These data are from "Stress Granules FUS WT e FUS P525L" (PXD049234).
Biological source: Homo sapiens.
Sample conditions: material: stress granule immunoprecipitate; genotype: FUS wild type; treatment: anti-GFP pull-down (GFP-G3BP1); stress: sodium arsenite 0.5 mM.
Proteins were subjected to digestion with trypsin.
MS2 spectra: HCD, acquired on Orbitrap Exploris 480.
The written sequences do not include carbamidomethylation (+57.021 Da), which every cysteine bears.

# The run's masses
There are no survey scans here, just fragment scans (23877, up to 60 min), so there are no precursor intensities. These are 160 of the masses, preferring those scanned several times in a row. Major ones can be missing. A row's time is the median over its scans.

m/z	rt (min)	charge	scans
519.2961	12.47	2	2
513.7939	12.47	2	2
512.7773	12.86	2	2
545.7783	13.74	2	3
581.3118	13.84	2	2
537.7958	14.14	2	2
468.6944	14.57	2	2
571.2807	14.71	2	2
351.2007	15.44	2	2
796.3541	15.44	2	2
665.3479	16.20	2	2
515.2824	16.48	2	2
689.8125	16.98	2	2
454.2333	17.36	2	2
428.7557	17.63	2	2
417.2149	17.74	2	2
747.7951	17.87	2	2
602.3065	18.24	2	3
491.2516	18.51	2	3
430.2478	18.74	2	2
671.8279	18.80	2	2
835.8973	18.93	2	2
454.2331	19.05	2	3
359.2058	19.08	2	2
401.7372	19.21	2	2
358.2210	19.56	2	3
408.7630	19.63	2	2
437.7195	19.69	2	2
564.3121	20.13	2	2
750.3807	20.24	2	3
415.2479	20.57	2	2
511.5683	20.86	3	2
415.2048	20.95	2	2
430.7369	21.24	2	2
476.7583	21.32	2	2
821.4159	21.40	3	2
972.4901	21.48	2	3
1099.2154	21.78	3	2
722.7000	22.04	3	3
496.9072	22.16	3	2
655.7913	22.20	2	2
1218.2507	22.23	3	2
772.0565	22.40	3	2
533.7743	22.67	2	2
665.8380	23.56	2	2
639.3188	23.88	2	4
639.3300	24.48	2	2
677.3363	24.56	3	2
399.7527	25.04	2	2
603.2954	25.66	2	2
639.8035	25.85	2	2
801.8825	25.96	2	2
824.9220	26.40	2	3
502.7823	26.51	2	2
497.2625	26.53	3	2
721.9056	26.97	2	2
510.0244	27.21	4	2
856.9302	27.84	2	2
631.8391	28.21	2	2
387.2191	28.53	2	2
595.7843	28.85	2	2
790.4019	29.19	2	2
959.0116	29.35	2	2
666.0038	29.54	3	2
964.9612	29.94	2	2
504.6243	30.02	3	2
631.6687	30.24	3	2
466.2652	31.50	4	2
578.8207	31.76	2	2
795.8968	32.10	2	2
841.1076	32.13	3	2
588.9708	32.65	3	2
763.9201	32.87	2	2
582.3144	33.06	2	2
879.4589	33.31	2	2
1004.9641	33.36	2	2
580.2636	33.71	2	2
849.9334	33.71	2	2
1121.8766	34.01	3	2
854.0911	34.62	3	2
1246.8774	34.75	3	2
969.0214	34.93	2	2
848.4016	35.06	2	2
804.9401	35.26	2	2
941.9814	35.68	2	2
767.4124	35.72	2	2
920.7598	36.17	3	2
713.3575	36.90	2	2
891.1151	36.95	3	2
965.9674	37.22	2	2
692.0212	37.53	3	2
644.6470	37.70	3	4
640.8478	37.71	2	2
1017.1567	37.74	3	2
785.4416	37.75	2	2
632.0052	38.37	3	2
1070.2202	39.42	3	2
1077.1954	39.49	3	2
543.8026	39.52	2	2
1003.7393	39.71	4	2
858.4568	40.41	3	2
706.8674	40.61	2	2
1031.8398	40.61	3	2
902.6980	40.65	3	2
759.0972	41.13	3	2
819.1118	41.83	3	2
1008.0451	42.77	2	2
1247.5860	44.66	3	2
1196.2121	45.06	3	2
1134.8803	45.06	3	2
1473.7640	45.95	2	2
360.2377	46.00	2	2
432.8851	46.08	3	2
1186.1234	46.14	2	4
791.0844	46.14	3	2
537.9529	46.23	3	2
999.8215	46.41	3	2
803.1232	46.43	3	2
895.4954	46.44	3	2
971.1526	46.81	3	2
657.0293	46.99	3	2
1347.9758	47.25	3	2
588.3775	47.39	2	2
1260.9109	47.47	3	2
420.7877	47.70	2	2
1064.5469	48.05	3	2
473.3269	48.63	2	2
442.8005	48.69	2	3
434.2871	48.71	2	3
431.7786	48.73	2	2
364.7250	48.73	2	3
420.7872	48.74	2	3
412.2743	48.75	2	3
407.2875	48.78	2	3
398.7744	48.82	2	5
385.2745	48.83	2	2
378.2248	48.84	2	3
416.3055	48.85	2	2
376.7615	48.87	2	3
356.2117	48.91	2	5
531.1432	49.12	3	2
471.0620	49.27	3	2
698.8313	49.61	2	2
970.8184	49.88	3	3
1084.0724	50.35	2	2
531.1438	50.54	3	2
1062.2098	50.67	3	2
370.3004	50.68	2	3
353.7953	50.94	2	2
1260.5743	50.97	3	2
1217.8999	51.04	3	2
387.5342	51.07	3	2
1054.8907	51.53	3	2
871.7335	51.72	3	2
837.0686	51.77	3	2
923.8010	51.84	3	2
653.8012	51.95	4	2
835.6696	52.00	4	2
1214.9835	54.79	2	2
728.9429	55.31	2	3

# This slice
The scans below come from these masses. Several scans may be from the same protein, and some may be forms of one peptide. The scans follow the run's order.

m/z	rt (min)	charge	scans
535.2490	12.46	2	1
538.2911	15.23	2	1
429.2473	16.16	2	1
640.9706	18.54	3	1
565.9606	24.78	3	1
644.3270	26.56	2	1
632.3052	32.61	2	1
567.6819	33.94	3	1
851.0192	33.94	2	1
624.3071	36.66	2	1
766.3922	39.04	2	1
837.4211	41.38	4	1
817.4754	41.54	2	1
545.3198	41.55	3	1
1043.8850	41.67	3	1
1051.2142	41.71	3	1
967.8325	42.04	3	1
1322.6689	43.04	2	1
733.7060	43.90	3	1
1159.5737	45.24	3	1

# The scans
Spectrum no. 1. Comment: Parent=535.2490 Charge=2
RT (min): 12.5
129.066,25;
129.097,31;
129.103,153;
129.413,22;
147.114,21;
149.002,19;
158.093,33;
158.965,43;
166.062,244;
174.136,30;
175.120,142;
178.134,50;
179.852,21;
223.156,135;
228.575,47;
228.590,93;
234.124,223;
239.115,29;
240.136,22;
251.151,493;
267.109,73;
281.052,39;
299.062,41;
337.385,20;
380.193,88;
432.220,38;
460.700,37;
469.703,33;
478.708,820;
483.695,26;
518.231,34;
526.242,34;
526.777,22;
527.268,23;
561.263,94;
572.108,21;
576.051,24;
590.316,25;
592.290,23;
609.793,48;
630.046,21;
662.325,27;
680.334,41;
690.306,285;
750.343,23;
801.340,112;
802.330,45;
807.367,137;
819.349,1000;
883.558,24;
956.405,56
Explained peaks: 175.120: y1 +R; 432.220: y3 +QE; 561.263: y4 +E; 690.306: y5 +E; 819.349: y6 +E; 956.405: y7 +H; 478.708: y7(2+); 251.151: b2 +LH; 380.193: b3 +E; 158.093: y1-NH3; 801.340: y6-H2O; 802.330: y6-NH3; 469.703: y7-H2O(2+); 223.156: a2; 526.242: precursor-H2O(2+); 239.115: HE-CO internal; 267.109: HE internal
Peptide matches:
- LHEEEQER (0.99)
Protein: Centrosomal protein of 57 kDa (CEP57, Q86XR8)

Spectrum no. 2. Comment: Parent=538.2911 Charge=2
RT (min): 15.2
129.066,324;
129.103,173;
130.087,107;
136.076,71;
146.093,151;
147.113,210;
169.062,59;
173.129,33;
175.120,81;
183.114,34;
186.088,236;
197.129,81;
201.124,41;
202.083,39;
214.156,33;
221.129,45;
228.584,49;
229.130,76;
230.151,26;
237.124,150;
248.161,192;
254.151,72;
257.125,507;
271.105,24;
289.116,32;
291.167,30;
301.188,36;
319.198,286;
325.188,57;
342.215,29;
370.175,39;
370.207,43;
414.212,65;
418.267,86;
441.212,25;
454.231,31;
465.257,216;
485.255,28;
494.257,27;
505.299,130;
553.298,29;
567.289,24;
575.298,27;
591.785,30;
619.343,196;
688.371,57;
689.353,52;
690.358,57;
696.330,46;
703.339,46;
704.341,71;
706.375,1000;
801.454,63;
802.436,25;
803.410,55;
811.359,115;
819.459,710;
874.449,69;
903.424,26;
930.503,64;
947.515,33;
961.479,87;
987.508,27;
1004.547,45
Explained peaks: 147.113: y1 +K; 248.161: y2 +T; 319.198: y3 +A; 418.267: y4 +V; 505.299: y5 +S; 619.343: y6 +N; 706.375: y7 +S; 819.459: y8 +L; 947.515: y9 +Q; 1004.547: y10 +G; 129.066: b2 +AG; 257.125: b3 +Q; 370.207: b4 +L; 129.103: y1-H2O; 130.087: y1-NH3; 230.151: y2-H2O; 301.188: y3-H2O; 689.353: y7-NH3; 801.454: y8-H2O; 802.436: y8-NH3; 465.257: y9-H2O(2+); 987.508: y10-NH3; 494.257: y10-NH3(2+); 229.130: a3; 342.215: a4; 173.129: LS-CO internal; 183.114: LS-H2O internal; 186.088: GQ internal; 201.124: LS internal; 202.083: SN internal; 271.105: SNS-H2O internal; 289.116: SNS internal
Peptide matches:
- AGQLSNSVATK (0.99)
Protein: Enhancer of mRNA-decapping protein 4 (EDC4, Q6P2E9)

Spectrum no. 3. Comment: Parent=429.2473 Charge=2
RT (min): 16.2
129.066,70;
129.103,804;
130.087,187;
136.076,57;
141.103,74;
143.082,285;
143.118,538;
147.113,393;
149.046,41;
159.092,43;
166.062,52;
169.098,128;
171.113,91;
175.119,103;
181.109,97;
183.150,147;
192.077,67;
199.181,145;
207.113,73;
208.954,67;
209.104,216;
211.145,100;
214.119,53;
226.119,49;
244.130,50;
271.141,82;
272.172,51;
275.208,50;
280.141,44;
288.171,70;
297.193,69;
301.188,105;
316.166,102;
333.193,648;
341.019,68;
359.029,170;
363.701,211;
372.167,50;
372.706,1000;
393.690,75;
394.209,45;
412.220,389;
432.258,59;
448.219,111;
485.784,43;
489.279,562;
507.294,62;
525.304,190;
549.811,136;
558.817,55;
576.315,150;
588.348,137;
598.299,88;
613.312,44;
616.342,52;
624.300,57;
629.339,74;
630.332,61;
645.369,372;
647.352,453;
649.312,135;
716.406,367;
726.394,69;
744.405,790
Explained peaks: 147.113: y1 +K; 333.193: y2 +W; 448.219: y3 +D; 576.315: y4 +K; 647.352: y5 +A; 744.405: y6 +P; 372.706: y6(2+); 211.145: b2 +LP; 525.304: b5 +AKD; 129.103: y1-H2O; 130.087: y1-NH3; 316.166: y2-NH3; 629.339: y5-H2O; 630.332: y5-NH3; 726.394: y6-H2O; 363.701: y6-H2O(2+); 507.294: b5-H2O; 183.150: a2; 141.103: PA-CO internal; 169.098: PA internal; 244.130: KD internal; 297.193: PAK internal; 412.220: PAKD internal; 598.299: PAKDW internal; 159.092: imm(W)
Peptide matches:
- LPAKDWK (0.99)
Protein: Enhancer of mRNA-decapping protein 4 (EDC4, Q6P2E9)

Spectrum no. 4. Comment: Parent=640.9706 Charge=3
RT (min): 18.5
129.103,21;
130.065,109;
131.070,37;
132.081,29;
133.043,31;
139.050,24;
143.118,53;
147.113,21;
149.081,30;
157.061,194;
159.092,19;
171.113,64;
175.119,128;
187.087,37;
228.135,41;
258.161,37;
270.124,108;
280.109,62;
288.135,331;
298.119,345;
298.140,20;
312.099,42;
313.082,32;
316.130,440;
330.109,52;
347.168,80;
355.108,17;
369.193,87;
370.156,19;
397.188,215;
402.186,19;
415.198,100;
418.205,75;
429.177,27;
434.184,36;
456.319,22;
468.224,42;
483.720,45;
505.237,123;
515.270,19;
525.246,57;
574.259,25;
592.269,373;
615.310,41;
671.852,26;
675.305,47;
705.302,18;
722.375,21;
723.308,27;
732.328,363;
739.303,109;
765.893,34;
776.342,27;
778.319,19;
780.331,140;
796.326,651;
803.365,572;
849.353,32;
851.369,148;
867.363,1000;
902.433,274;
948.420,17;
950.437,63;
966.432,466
Explained peaks: 147.113: y1 +K; 515.270: y9(2+); 615.310: y11(2+) +AE; 671.852: y12(2+) +L; 722.375: y13(2+) +T; 765.893: y14(2+) +S; 129.103: y1-H2O; 133.043: imm(C(cam))
Peptide matches:
- ETCSTLAESPRN(deam)GLQEK (0.65)
Protein: Enhancer of mRNA-decapping protein 4 (EDC4, Q6P2E9), if the peptide is right

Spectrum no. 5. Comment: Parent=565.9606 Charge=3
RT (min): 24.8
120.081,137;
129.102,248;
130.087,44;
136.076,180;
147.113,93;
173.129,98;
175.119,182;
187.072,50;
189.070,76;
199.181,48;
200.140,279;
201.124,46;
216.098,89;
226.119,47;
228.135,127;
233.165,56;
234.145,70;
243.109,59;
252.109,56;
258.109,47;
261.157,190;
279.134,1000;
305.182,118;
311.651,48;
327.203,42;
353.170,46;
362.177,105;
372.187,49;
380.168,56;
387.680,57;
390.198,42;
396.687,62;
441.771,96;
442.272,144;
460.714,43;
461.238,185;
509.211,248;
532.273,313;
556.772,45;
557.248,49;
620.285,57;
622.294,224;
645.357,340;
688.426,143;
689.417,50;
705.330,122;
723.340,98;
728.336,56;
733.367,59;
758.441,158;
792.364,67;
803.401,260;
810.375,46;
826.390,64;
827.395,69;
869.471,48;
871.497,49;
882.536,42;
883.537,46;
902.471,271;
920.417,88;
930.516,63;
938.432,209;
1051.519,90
Explained peaks: 147.113: y1 +K; 261.157: y2 +N; 390.198: y3 +E; 461.238: y4 +A; 532.273: y5 +A; 645.357: y6 +L; 758.441: y7 +L; 252.109: b2 +HN; 380.168: b3 +Q; 509.211: b4 +E; 622.294: b5 +L; 311.651: b5(2+); 723.340: b6 +T; 362.177: b6(2+); 810.375: b7 +S; 938.432: b8 +Q; 1051.519: b9 +L; 129.102: y1-H2O; 130.087: y1-NH3; 372.187: y3-H2O; 869.471: y8-NH3; 705.330: b6-H2O; 353.170: b6-H2O(2+); 792.364: b7-H2O; 396.687: b7-H2O(2+); 920.417: b8-H2O; 460.714: b8-H2O(2+)
Peptide matches:
- HNQELTSQLLAAENK (0.99)
Protein: Centrosomal protein of 57 kDa (CEP57, Q86XR8)

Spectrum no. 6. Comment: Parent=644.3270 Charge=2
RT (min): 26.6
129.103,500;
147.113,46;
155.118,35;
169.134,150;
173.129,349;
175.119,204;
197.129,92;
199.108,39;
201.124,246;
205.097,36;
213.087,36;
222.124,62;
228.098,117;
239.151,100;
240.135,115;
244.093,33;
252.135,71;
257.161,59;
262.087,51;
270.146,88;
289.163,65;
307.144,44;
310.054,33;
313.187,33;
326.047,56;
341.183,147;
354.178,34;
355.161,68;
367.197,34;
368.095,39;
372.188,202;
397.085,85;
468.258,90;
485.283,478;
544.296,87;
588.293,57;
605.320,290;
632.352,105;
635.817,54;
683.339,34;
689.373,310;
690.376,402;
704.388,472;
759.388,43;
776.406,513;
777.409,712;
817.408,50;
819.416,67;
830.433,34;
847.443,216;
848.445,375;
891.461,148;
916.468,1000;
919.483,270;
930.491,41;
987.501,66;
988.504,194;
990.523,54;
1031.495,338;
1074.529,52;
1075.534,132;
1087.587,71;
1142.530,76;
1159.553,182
Explained peaks: 175.119: y1 +R; 605.320: y4 +PFW; 704.388: y5 +V; 819.416: y6 +D; 916.468: y7 +P; 1031.495: y8 +D; 1159.553: y9 +Q; 257.161: b2 +KQ; 372.188: b3 +D; 683.339: b6 +PDV; 588.293: y4-NH3; 1142.530: y9-NH3; 239.151: b2-H2O; 240.135: b2-NH3; 354.178: b3-H2O; 355.161: b3-NH3; 635.817: precursor-NH3(2+)
Peptide matches:
- KQDPDVPFWR (0.99)
Protein: Enhancer of mRNA-decapping protein 4 (EDC4, Q6P2E9)

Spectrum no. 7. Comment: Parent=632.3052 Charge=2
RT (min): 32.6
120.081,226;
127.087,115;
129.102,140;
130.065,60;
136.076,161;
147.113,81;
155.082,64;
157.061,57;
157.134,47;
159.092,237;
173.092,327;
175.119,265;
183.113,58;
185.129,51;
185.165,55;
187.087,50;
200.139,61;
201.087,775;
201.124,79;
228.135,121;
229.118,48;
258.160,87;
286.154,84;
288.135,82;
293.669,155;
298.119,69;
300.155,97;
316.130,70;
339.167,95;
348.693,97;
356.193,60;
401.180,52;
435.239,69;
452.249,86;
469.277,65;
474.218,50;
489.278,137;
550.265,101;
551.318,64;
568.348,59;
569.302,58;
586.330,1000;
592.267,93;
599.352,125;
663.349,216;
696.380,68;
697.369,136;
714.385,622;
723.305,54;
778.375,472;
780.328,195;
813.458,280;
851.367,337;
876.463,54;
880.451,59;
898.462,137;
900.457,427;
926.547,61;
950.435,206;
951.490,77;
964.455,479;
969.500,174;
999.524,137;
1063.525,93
Explained peaks: 175.119: y1 +R; 435.239: y3 +M(ox)L; 550.265: y4 +D; 663.349: y5 +L; 778.375: y6 +D; 964.455: y7 +W; 1063.525: y8 +V; 201.087: b2 +AE; 300.155: b3 +V; 599.352: y5-CH4SO; 900.457: y7-CH4SO; 474.218: y7-NH3(2+); 999.524: y8-CH4SO; 173.092: a2; 401.180: VWD internal; 159.092: imm(W)
Peptide matches:
- AEVWDLDM(ox)LR (0.99)
Protein: Enhancer of mRNA-decapping protein 4 (EDC4, Q6P2E9)

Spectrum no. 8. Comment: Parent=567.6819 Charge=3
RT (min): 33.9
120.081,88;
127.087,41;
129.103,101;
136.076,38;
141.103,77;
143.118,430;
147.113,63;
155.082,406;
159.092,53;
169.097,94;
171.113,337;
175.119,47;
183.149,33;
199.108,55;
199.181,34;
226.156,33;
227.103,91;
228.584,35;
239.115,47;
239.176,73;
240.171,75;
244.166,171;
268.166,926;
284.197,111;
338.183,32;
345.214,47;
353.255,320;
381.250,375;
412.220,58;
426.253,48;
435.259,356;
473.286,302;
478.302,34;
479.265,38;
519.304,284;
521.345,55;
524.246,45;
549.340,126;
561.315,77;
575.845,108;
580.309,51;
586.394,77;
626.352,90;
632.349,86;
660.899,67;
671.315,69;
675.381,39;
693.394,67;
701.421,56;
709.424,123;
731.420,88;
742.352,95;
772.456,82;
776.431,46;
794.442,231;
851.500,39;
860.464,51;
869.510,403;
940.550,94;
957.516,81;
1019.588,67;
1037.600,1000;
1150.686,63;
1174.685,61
Explained peaks: 147.113: y1 +K; 244.166: y2 +P; 345.214: y3 +T; 586.394: y5 +KL; 701.421: y6 +D; 772.456: y7 +A; 869.510: y8 +P; 435.259: y8(2+); 940.550: y9 +A; 1037.600: y10 +P; 519.304: y10(2+); 1150.686: y11 +L; 575.845: y11(2+); 660.899: y13(2+) +GL; 709.424: y14(2+) +P; 473.286: y14(3+); 171.113: b2 +GL; 284.197: b3 +L; 381.250: b4 +P; 129.103: y1-H2O; 226.156: y2-H2O; 851.500: y8-H2O; 426.253: y8-H2O(2+); 1019.588: y10-H2O; 143.118: a2; 353.255: a4; 127.087: PG-CO internal; 141.103: PA-CO internal; 155.082: PG internal; 169.097: PA internal; 199.108: TP internal; 268.166: LPG internal; 412.220: PADK internal; 478.302: PGLLP internal; 549.340: PGLLPA internal; 580.309: PAPADK internal; 626.352: PADKLT internal
Peptide matches:
- GLLPGLLPAPADKLTPK (0.99)
Protein: Enhancer of mRNA-decapping protein 4 (EDC4, Q6P2E9)
Looks chimeric with: THVADFAPEVAWVTR (3+, m/z 566.96): 175.119: y1; 239.115: b2; 338.183: b3; 524.246: b5; 561.315: y4; 632.349: y5; 671.315: b6; 731.420: y6; 742.352: b7; 860.464: y7; 957.516: y8

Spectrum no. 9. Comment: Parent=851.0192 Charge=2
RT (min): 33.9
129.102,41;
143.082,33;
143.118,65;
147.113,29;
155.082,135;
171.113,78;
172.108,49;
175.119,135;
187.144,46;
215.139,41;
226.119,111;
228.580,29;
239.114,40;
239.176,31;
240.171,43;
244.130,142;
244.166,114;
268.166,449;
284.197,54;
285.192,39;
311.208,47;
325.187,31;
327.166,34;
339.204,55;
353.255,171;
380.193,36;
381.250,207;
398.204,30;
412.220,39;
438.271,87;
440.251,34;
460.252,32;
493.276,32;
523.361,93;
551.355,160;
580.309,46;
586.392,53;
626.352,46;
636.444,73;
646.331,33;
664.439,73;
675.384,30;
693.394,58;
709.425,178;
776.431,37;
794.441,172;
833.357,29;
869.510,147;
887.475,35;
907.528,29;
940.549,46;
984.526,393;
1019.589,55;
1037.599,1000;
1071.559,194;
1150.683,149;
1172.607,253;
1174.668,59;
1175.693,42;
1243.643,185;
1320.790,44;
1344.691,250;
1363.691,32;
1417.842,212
Same neutral mass as scan 8, in a different charge state and at about the same time. Shared peaks include scan 8's y1, y2, y5, y8, y9, y10, y11 and y14(2+).
Explained peaks: 147.113: y1 +K; 244.166: y2 +P; 586.392: y5 +KLT; 869.510: y8 +PAD; 940.549: y9 +A; 1037.599: y10 +P; 1150.683: y11 +L; 1320.790: y13 +GL; 1417.842: y14 +P; 709.425: y14(2+); 171.113: b2 +GL; 284.197: b3 +L; 381.250: b4 +P; 438.271: b5 +G; 551.355: b6 +L; 664.439: b7 +L; 129.102: y1-H2O; 1019.589: y10-H2O; 143.118: a2; 353.255: a4; 523.361: a6; 636.444: a7; 155.082: PG internal; 187.144: LT-CO internal; 215.139: LT internal; 244.130: DK internal; 268.166: LPG internal; 412.220: PADK internal; 580.309: PAPADK internal; 626.352: PADKLT internal
Peptide matches:
- GLLPGLLPAPADKLTPK (0.99)
Protein: Enhancer of mRNA-decapping protein 4 (EDC4, Q6P2E9)

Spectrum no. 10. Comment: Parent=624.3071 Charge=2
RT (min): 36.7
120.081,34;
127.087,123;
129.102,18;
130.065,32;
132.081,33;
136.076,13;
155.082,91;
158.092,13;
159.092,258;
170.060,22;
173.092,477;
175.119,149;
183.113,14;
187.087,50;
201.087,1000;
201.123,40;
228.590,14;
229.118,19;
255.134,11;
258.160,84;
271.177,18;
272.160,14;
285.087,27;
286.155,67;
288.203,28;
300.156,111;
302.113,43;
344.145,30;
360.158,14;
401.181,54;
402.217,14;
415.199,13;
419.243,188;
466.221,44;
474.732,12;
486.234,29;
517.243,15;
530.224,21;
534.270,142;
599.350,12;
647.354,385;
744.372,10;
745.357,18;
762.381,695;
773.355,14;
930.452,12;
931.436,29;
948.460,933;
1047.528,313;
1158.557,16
Against scan 7, this peptide measures about 16.00 Da lighter. Recurring here: that scan's b2, b3 and y1. Shifted by that mass: that scan's y3 to 419.243, y4 to 534.270, y5 to 647.354, y6 to 762.381, y7 to 948.460.
Explained peaks: 175.119: y1 +R; 288.203: y2 +L; 419.243: y3 +M; 534.270: y4 +D; 647.354: y5 +L; 762.381: y6 +D; 948.460: y7 +W; 474.732: y7(2+); 1047.528: y8 +V; 201.087: b2 +AE; 300.156: b3 +V; 486.234: b4 +W; 158.092: y1-NH3; 271.177: y2-NH3; 402.217: y3-NH3; 517.243: y4-NH3; 744.372: y6-H2O; 745.357: y6-NH3; 930.452: y7-H2O; 931.436: y7-NH3; 466.221: y7-NH3(2+); 1158.557: y9-H2O; 173.092: a2; 272.160: a3; 201.123: EV-CO internal; 229.118: EV internal; 258.160: VW-CO internal; 286.155: VW internal; 302.113: WD internal; 344.145: DLD internal; 360.158: LDM internal; 401.181: VWD internal; 415.199: EVW internal; 530.224: EVWD internal; 159.092: imm(W)
Peptide matches:
- AEVWDLDMLR (0.99)
Protein: Enhancer of mRNA-decapping protein 4 (EDC4, Q6P2E9)

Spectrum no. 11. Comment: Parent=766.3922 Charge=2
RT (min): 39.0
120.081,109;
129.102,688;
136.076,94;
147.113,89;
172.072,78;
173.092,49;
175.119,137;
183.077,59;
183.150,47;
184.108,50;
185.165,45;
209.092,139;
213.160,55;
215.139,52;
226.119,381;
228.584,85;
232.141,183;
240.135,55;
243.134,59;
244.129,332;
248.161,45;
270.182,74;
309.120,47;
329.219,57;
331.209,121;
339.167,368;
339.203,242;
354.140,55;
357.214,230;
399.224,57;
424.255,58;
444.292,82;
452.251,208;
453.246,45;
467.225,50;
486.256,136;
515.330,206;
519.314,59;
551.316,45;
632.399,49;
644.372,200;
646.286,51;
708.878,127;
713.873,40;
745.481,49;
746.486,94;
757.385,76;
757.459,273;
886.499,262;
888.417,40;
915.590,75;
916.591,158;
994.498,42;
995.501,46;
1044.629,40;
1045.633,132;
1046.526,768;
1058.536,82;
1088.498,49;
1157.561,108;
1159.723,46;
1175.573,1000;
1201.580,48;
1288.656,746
Explained peaks: 175.119: y1 +R; 232.141: y2 +G; 331.209: y3 +V; 444.292: y4 +L; 515.330: y5 +A; 644.372: y6 +E; 757.459: y7 +L; 886.499: y8 +E; 1046.526: y9 +C; 1175.573: y10 +E; 1288.656: y11 +L; 708.878: y12(2+) +K; 244.129: b2 +DK; 357.214: b3 +L; 486.256: b4 +E; 646.286: b5 +C; 888.417: b7 +EL; 1088.498: b9 +EA; 1201.580: b10 +L; 1157.561: y10-H2O; 226.119: b2-H2O; 339.203: b3-H2O; 329.219: a3; 757.385: precursor-H2O(2+); 185.165: LV-CO internal; 213.160: LV internal; 215.139: LE-CO internal; 243.134: LE internal; 270.182: LVG internal
Peptide matches:
- DKLECELEALVGR (0.99)
Protein: Centrosomal protein of 57 kDa (CEP57, Q86XR8)
Looks chimeric with: EAGNLEGILLTGLTK (2+, m/z 764.93): 147.113: y1; 248.161: y2; 519.314: y5; 632.399: y6; 745.481: y7; 915.590: y9; 1044.629: y10

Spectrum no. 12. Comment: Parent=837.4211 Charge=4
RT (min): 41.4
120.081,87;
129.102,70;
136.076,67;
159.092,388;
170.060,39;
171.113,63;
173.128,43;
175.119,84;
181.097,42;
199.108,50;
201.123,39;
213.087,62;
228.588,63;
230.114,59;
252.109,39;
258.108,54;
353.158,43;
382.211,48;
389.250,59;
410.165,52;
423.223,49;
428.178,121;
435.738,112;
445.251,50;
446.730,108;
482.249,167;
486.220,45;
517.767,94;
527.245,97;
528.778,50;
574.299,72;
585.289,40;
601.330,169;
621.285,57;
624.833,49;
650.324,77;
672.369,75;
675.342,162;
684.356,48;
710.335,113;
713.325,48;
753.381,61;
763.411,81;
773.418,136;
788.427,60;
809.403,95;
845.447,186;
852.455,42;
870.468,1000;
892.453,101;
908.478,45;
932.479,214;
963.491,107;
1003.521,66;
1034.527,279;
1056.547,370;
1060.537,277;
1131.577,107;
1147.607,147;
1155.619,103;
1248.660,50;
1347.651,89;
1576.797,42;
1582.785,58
Explained peaks: 175.119: y1 +R; 389.250: y3 +IT; 601.330: y5 +PD; 672.369: y6 +A; 773.418: y7 +T; 870.468: y8 +P; 435.738: y8(2+); 1056.547: y9 +W; 528.778: y9(2+); 1155.619: y10 +V; 1582.785: y14; 252.109: b2 +HN; 353.158: b3 +T; 650.324: b6 +PSL; 763.411: b7 +L; 382.211: b7(2+); 892.453: b8 +E; 446.730: b8(2+); 963.491: b9 +A; 482.249: b9(2+); 1034.527: b10 +A; 517.767: b10(2+); 1147.607: b11 +L; 1248.660: b12 +T; 624.833: b12(2+); 753.381: b14(2+) +QE; 1576.797: b15 +A; 852.455: y8-H2O; 171.113: TP-CO internal; 173.128: SL-CO internal; 181.097: TP-H2O internal; 199.108: TP internal; 201.123: SL internal; 213.087: PD internal; 230.114: TQ internal; 258.108: QE internal; 428.178: PDSQ internal; 527.245: PDSQV internal; 713.325: PDSQVW internal; 159.092: imm(W)
Peptide matches:
- HNTPSLLEAALTQEASTPDSQVWPTAPDITR (0.99)
Protein: Enhancer of mRNA-decapping protein 4 (EDC4, Q6P2E9)

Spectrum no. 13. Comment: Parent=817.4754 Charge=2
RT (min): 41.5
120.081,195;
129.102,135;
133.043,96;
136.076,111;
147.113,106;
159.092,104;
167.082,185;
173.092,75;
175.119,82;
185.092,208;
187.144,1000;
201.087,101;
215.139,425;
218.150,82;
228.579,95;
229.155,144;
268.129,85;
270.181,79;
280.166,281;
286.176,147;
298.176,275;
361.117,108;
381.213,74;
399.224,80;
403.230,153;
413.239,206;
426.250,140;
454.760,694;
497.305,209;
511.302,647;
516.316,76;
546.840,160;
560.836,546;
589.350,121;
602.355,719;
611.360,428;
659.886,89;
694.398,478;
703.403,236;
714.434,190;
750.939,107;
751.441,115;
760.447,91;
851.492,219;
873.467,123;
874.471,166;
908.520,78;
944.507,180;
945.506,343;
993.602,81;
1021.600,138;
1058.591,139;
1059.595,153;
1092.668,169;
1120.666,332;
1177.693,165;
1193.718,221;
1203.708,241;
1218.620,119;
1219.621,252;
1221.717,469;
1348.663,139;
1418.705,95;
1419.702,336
Explained peaks: 229.155: y2 +LP; 413.239: y4 +PS; 714.434: b6; 851.492: b7 +H; 426.250: b7(2+); 908.520: b8 +G; 454.760: b8(2+); 1021.600: b9 +L; 511.302: b9(2+); 1120.666: b10 +V; 560.836: b10(2+); 1221.717: b11 +T; 611.360: b11(2+); 659.886: b12(2+) +P; 703.403: b13(2+) +S; 298.176: y3-H2O; 1203.708: b11-H2O; 602.355: b11-H2O(2+); 694.398: b13-H2O(2+); 750.939: b14-H2O(2+); 993.602: a9; 1092.668: a10; 1193.718: a11; 167.082: PS-H2O internal; 185.092: PS internal; 270.181: GLV internal; 399.224: TPSL internal; 751.441: b14-H2O(2+) iso1
Peptide matches:
- RLSLMLHGLVTPSLP (0.99)
Protein: Enhancer of mRNA-decapping protein 4 (EDC4, Q6P2E9)
Looks chimeric with: TIAECLADELINAAK (2+, m/z 816.42): 147.113: y1; 215.139: b2; 218.150: y2; 286.176: b3; 403.230: y4; 516.316: y5; 873.467: y8; 944.507: y9

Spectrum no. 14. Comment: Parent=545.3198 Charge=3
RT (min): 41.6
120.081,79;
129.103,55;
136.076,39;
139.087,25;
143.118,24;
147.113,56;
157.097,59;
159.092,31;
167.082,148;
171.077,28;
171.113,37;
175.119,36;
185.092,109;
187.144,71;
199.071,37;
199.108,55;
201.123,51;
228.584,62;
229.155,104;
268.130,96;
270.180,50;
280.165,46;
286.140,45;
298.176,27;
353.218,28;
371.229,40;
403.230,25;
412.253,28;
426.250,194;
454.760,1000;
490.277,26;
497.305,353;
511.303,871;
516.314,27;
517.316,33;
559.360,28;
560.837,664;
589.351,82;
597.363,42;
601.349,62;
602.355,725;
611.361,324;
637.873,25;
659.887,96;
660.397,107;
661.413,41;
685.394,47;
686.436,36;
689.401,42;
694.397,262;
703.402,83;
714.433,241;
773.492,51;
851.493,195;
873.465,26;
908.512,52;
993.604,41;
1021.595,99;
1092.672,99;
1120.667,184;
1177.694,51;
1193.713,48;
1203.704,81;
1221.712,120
Same neutral mass as scan 13, at another charge and at about the same time. The peaks in common include scan 13's b9(2+), b10, b10(2+), b11, b11(2+), b12(2+), b13(2+) and y2.
Explained peaks: 229.155: y2 +LP; 601.349: b5; 714.433: b6 +L; 851.493: b7 +H; 426.250: b7(2+); 908.512: b8 +G; 454.760: b8(2+); 1021.595: b9 +L; 511.303: b9(2+); 1120.667: b10 +V; 560.837: b10(2+); 1221.712: b11 +T; 611.361: b11(2+); 659.887: b12(2+) +P; 703.402: b13(2+) +S; 298.176: y3-H2O; 1203.704: b11-H2O; 602.355: b11-H2O(2+); 694.397: b13-H2O(2+); 686.436: a6; 993.604: a9; 1092.672: a10; 1193.713: a11; 143.118: GL-CO internal; 157.097: PS-CO internal; 167.082: PS-H2O internal; 171.113: GL internal; 185.092: PS internal; 199.108: TP internal; 201.123: LS internal; 268.130: TPS-H2O internal; 270.180: GLV internal; 286.140: TPS internal; 371.229: GLVT internal
Peptide matches:
- RLSLMLHGLVTPSLP (0.99)
Protein: Enhancer of mRNA-decapping protein 4 (EDC4, Q6P2E9)

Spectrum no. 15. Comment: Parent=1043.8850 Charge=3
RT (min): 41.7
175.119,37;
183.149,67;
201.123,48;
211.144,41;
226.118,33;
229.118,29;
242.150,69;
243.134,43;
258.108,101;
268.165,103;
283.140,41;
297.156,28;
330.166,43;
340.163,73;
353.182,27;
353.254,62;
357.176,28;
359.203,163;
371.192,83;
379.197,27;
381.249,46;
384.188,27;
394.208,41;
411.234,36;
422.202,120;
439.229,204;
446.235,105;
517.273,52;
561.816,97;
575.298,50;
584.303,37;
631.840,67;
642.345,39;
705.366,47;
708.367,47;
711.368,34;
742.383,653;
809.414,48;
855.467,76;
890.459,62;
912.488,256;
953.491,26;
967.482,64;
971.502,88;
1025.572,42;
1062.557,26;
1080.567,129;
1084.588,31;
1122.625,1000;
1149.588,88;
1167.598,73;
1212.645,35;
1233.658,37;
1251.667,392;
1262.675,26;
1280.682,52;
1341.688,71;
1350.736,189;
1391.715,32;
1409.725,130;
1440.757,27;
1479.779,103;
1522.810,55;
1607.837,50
Explained peaks: 175.119: y1 +R; 359.203: y3 +PS; 446.235: y4 +S; 517.273: y5 +A; 742.383: y7 +PQ; 855.467: y8 +L; 912.488: y9 +G; 1025.572: y10 +L; 1122.625: y11 +P; 561.816: y11(2+); 1251.667: y12 +E; 1350.736: y13 +V; 1479.779: y14 +E; 1607.837: y15 +Q; 340.163: b4; 439.229: b5 +V; 708.367: b8 +PTA; 809.414: b9 +T; 967.482: b11 +SA; 1080.567: b12 +L; 1167.598: b13 +S; 1280.682: b14 +L; 1409.725: b15 +E; 1522.810: b16 +L; 1233.658: y12-H2O; 422.202: b5-NH3; 1062.557: b12-H2O; 1149.588: b13-H2O; 1262.675: b14-H2O; 1391.715: b15-H2O; 411.234: a5; 183.149: PL-CO internal; 201.123: LS internal; 211.144: PL internal; 226.118: PQ internal; 229.118: EV internal; 242.150: LQ internal; 243.134: LE internal; 258.108: QE internal; 268.165: PLG internal; 283.140: PGQ internal; 297.156: PQA internal; 330.166: SLE internal; 353.182: ELQ-H2O internal; 357.176: QEV internal; 371.192: ELQ internal; 381.249: PLGL internal; 384.188: PQAS internal
Peptide matches:
- GPGQVPTATSALSLELQEVEPLGLPQASPSR (0.98)
Protein: Enhancer of mRNA-decapping protein 4 (EDC4, Q6P2E9)

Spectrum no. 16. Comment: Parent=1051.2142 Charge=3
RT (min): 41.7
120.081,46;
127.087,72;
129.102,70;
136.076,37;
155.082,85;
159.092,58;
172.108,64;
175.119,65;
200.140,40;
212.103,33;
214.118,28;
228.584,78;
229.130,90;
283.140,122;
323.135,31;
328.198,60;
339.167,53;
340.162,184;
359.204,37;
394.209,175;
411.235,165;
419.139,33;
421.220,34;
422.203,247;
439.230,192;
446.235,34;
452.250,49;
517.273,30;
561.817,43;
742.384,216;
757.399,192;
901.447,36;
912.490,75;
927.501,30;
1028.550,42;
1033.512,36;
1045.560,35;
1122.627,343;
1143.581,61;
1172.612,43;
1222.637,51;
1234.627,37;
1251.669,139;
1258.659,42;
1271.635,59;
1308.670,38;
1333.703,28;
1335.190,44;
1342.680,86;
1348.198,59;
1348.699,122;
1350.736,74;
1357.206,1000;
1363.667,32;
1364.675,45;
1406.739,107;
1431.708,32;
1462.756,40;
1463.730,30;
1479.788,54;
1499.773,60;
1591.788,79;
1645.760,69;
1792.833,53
Against scan 15, the neutral mass is about 21.99 Da heavier. Recurring here: that scan's y5, y7, y9, y11, y11(2+), y12, y13 and y14. Shifted by that mass: scan 15's b15 to 1431.708.
Explained peaks: 175.119: y1 +R; 359.204: y3 +PS; 446.235: y4 +S; 517.273: y5 +A; 742.384: y7 +PQ; 912.490: y9 +GL; 1122.627: y11 +PL; 561.817: y11(2+); 1251.669: y12 +E; 1350.736: y13 +V; 1479.788: y14 +E; 1222.637: y23(2+); 1308.670: y25(2+) +TA; 1357.206: y26(2+) +P; 1406.739: y27(2+) +V; 155.082: b2 +GP; 212.103: b3 +G; 340.162: b4 +Q; 439.230: b5 +V; 1431.708: b15; 1333.703: y13-NH3; 1462.756: y14-NH3; 1348.198: y26-H2O(2+); 1348.699: y26-NH3(2+); 323.135: b4-NH3; 421.220: b5-H2O; 422.203: b5-NH3; 127.087: a2; 411.235: a5; 283.140: PGQ internal
Peptide matches:
- GPGQVPTATSALSLELQEVEPLGLPQASPSR with a sodium ion in place of a proton (+21.982 Da) (unlocalised) (0.90)
Protein: Enhancer of mRNA-decapping protein 4 (EDC4, Q6P2E9)

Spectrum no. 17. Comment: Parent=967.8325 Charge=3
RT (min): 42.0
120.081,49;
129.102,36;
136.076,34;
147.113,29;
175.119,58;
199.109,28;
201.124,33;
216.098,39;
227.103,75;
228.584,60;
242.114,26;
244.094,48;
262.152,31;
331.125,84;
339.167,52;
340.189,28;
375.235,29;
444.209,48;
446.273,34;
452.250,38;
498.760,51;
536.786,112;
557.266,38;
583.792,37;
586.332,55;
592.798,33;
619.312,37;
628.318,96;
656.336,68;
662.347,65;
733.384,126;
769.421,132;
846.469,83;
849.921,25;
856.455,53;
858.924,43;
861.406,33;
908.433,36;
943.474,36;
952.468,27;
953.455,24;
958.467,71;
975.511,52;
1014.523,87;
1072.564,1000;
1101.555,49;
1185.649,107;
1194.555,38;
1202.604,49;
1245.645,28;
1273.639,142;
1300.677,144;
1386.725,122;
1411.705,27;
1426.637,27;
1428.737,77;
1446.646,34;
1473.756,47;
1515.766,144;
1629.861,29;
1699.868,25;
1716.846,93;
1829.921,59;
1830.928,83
Explained peaks: 175.119: y1 +R; 262.152: y2 +S; 375.235: y3 +L; 446.273: y4 +A; 662.347: y6 +SE; 733.384: y7 +A; 846.469: y8 +I; 975.511: y9 +E; 1072.564: y10 +P; 536.786: y10(2+); 1185.649: y11 +I; 1300.677: y12 +D; 1428.737: y13 +Q; 1515.766: y14 +S; 557.266: b5; 656.336: b6 +V; 769.421: b7 +I; 856.455: b8 +S; 1014.523: b10 +SA; 1101.555: b11 +S; 1202.604: b12 +T; 1273.639: b13 +A; 1386.725: b14 +L; 1473.756: b15 +S; 1716.846: b17 +QD; 858.924: b17(2+); 1829.921: b18 +I; 1411.705: y13-NH3; 498.760: b10-H2O(2+); 592.798: b12-H2O(2+); 628.318: b13-H2O(2+); 849.921: b17-H2O(2+); 1245.645: a13; 199.109: PE-CO internal; 201.124: IS internal; 216.098: SQ internal; 227.103: PE internal; 244.094: QD internal; 331.125: SQD internal; 340.189: IPE internal; 444.209: LSQD internal; 1830.928: b18 iso1
Peptide matches:
- TRSPDVISSASTALSQDIPEIASEALSR (0.99)
Protein: Enhancer of mRNA-decapping protein 4 (EDC4, Q6P2E9)

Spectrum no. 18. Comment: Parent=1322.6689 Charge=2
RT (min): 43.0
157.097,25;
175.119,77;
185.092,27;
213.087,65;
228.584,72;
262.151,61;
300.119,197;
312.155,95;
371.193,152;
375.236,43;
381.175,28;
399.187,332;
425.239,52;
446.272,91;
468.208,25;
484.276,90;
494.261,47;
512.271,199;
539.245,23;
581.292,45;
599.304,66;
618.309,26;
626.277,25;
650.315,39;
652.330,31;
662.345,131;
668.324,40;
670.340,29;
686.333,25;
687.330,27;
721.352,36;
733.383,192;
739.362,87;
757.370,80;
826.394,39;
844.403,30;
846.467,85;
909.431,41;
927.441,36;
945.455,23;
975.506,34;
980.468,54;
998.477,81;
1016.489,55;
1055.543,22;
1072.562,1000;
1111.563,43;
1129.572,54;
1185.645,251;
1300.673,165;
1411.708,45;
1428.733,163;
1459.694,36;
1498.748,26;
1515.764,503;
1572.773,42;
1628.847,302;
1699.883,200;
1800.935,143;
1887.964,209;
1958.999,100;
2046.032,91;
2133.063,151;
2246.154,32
Against scan 17, the neutral mass is about 257.15 Da lighter. The peaks in common include that scan's y7, y8, y9, y10, y11, y12, y13 and y14. Moved by the same mass: scan 17's b5 to 300.119 (b3 here), b6 to 399.187 (b4 here), b7 to 512.271 (b5 here), b8 to 599.304 (b6 here), b10 to 757.370 (b8 here).
Explained peaks: 175.119: y1 +R; 262.151: y2 +S; 375.236: y3 +L; 446.272: y4 +A; 662.345: y6 +SE; 733.383: y7 +A; 846.467: y8 +I; 975.506: y9 +E; 1072.562: y10 +P; 1185.645: y11 +I; 1300.673: y12 +D; 1428.733: y13 +Q; 1515.764: y14 +S; 1628.847: y15 +L; 1699.883: y16 +A; 1800.935: y17 +T; 1887.964: y18 +S; 1958.999: y19 +A; 2046.032: y20 +S; 2133.063: y21 +S; 2246.154: y22 +I; 185.092: b2 +SP; 300.119: b3 +D; 399.187: b4 +V; 512.271: b5 +I; 599.304: b6 +S; 686.333: b7 +S; 757.370: b8 +A; 844.403: b9 +S; 945.455: b10 +T; 1016.489: b11 +A; 1129.572: b12 +L; 1459.694: b15 +SQD; 1572.773: b16 +I; 1055.543: y10-NH3; 1411.708: y13-NH3; 1498.748: y14-NH3; 381.175: b4-H2O; 494.261: b5-H2O; 581.292: b6-H2O; 668.324: b7-H2O; 739.362: b8-H2O; 826.394: b9-H2O; 927.441: b10-H2O; 998.477: b11-H2O; 1111.563: b12-H2O; 157.097: a2; 371.193: a4; 484.276: a5; 213.087: PD internal; 312.155: PDV internal; 425.239: PDVI internal
Peptide matches:
- SPDVISSASTALSQDIPEIASEALSR (0.99)
Protein: Enhancer of mRNA-decapping protein 4 (EDC4, Q6P2E9)

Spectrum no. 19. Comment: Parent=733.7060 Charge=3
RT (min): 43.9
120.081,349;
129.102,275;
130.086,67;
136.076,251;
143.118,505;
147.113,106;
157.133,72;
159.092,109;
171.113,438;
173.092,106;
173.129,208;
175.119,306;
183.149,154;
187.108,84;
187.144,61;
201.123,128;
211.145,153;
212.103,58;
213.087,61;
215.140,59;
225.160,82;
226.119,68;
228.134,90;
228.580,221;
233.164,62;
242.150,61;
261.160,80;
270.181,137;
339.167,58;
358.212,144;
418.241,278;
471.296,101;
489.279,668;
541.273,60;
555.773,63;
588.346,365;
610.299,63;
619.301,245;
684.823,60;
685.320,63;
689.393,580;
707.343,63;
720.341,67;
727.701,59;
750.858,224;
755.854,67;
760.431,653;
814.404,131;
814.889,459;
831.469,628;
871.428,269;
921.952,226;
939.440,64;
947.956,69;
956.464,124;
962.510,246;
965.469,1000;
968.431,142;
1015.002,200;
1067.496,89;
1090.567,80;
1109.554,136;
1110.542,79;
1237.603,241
Explained peaks: 175.119: y1 +R; 418.241: y4 +GSV; 489.279: y5 +A; 588.346: y6 +V; 689.393: y7 +T; 760.431: y8 +A; 831.469: y9 +A; 962.510: y10 +M; 1090.567: y11 +Q; 707.343: y14(2+) +ATE(na); 750.858: y15(2+) +S; 814.889: y16(2+) +Q; 871.428: y17(2+) +L; 921.952: y18(2+) +T; 965.469: y19(2+) +S; 1015.002: y20(2+) +V; 171.113: b2 +GL; 270.181: b3 +V; 1109.554: b11; 1237.603: b12 +Q; 956.464: y19-H2O(2+); 143.118: a2; 727.701: precursor-H2O(3+); 173.092: AT internal; 173.129: TV-CO internal; 187.108: VS internal; 187.144: TL-CO internal; 201.123: TV internal; 215.140: TL internal; 228.134: VAG internal; 242.150: LQ internal
Peptide matches:
- GLVSTLQSATEQMAATVAGSVR and a sodium ion in place of a proton (+21.982 Da), position not fixed by the fragments (0.90)
Protein: Enhancer of mRNA-decapping protein 4 (EDC4, Q6P2E9)

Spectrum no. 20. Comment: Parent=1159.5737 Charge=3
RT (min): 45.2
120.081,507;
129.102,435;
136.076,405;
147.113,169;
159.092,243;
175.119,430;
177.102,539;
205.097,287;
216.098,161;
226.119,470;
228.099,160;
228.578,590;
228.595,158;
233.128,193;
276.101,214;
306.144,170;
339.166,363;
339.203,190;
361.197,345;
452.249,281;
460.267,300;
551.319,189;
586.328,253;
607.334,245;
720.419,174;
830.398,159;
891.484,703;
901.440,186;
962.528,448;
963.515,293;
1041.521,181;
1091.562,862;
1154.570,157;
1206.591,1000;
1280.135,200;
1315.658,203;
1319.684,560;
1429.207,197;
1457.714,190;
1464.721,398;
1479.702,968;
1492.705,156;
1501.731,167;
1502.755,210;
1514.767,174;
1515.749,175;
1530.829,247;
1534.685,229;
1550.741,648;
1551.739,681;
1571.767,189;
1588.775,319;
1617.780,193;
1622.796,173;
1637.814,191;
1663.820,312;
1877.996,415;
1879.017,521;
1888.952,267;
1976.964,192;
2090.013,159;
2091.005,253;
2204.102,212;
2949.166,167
Explained peaks: 175.119: y1 +R; 361.197: y2 +W; 460.267: y3 +V; 607.334: y4 +F; 720.419: y5 +L; 891.484: y7 +GN; 962.528: y8 +A; 1091.562: y9 +E; 1206.591: y10 +D; 1319.684: y11 +L; 1479.702: y12 +C; 1550.741: y13 +A; 1663.820: y14 +L; 1888.952: y16 +PQ; 2090.013: y18 +NS; 1429.207: y25(2+); 1464.721: y26(2+) +A; 205.097: b2 +GF; 306.144: b3 +T; 1501.731: b15; 1588.775: b16 +S; 830.398: b9-H2O; 901.440: b10-H2O; 177.102: a2; 226.119: PQ internal; 339.203: PQL internal; 120.081: imm(F); 159.092: imm(W); 1551.739: y13 iso1; 2091.005: y18 iso1
Peptide matches:
- GFTGSVADLAFAHLNSPQLACLDEAGNLFVWR (0.99)
Protein: Enhancer of mRNA-decapping protein 4 (EDC4, Q6P2E9)

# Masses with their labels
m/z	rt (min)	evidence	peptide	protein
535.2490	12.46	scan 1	LHEEEQER	CEP57
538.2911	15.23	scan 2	AGQLSNSVATK	EDC4
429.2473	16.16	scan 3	LPAKDWK	EDC4
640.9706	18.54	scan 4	ETCSTLAESPRN(deam)GLQEK (uncertain)	EDC4, if the peptide is right
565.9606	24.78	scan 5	HNQELTSQLLAAENK	CEP57
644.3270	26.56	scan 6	KQDPDVPFWR	EDC4
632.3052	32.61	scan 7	AEVWDLDM(ox)LR	EDC4
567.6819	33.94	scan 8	GLLPGLLPAPADKLTPK	EDC4
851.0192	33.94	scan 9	GLLPGLLPAPADKLTPK	EDC4
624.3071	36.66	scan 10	AEVWDLDMLR	EDC4
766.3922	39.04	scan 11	DKLECELEALVGR	CEP57
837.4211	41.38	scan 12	HNTPSLLEAALTQEASTPDSQVWPTAPDITR	EDC4
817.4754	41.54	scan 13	RLSLMLHGLVTPSLP	EDC4
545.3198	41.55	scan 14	RLSLMLHGLVTPSLP	EDC4
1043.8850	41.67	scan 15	GPGQVPTATSALSLELQEVEPLGLPQASPSR	EDC4
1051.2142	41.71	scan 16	GPGQVPTATSALSLELQEVEPLGLPQASPSR, carrying a sodium ion in place of a proton (+21.982 Da) at an undetermined site	EDC4
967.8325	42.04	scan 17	TRSPDVISSASTALSQDIPEIASEALSR	EDC4
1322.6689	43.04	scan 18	SPDVISSASTALSQDIPEIASEALSR	EDC4
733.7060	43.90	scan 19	GLVSTLQSATEQMAATVAGSVR and a sodium ion in place of a proton (+21.982 Da), position not fixed by the fragments	EDC4
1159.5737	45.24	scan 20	GFTGSVADLAFAHLNSPQLACLDEAGNLFVWR	EDC4

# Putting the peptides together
- Scans 1, 5 and 11: 3 peptides of Centrosomal protein of 57 kDa (CEP57, Q86XR8). These scans cover residues 125-139, 217-224 and 395-407 of its 500 residues.
- Scans 2, 3, 6, 7, 8, 9, 10, 12, 13, 14, 15, 16, 17, 18, 19 and 20: 12 peptides of Enhancer of mRNA-decapping protein 4 (EDC4, Q6P2E9). These scans cover residues 174-205, 264-273, 359-368, 679-754, 805-835, 904-910, 1063-1073, 1176-1197 and 1387-1401 of its 1401 residues. Scan 4 may belong here too.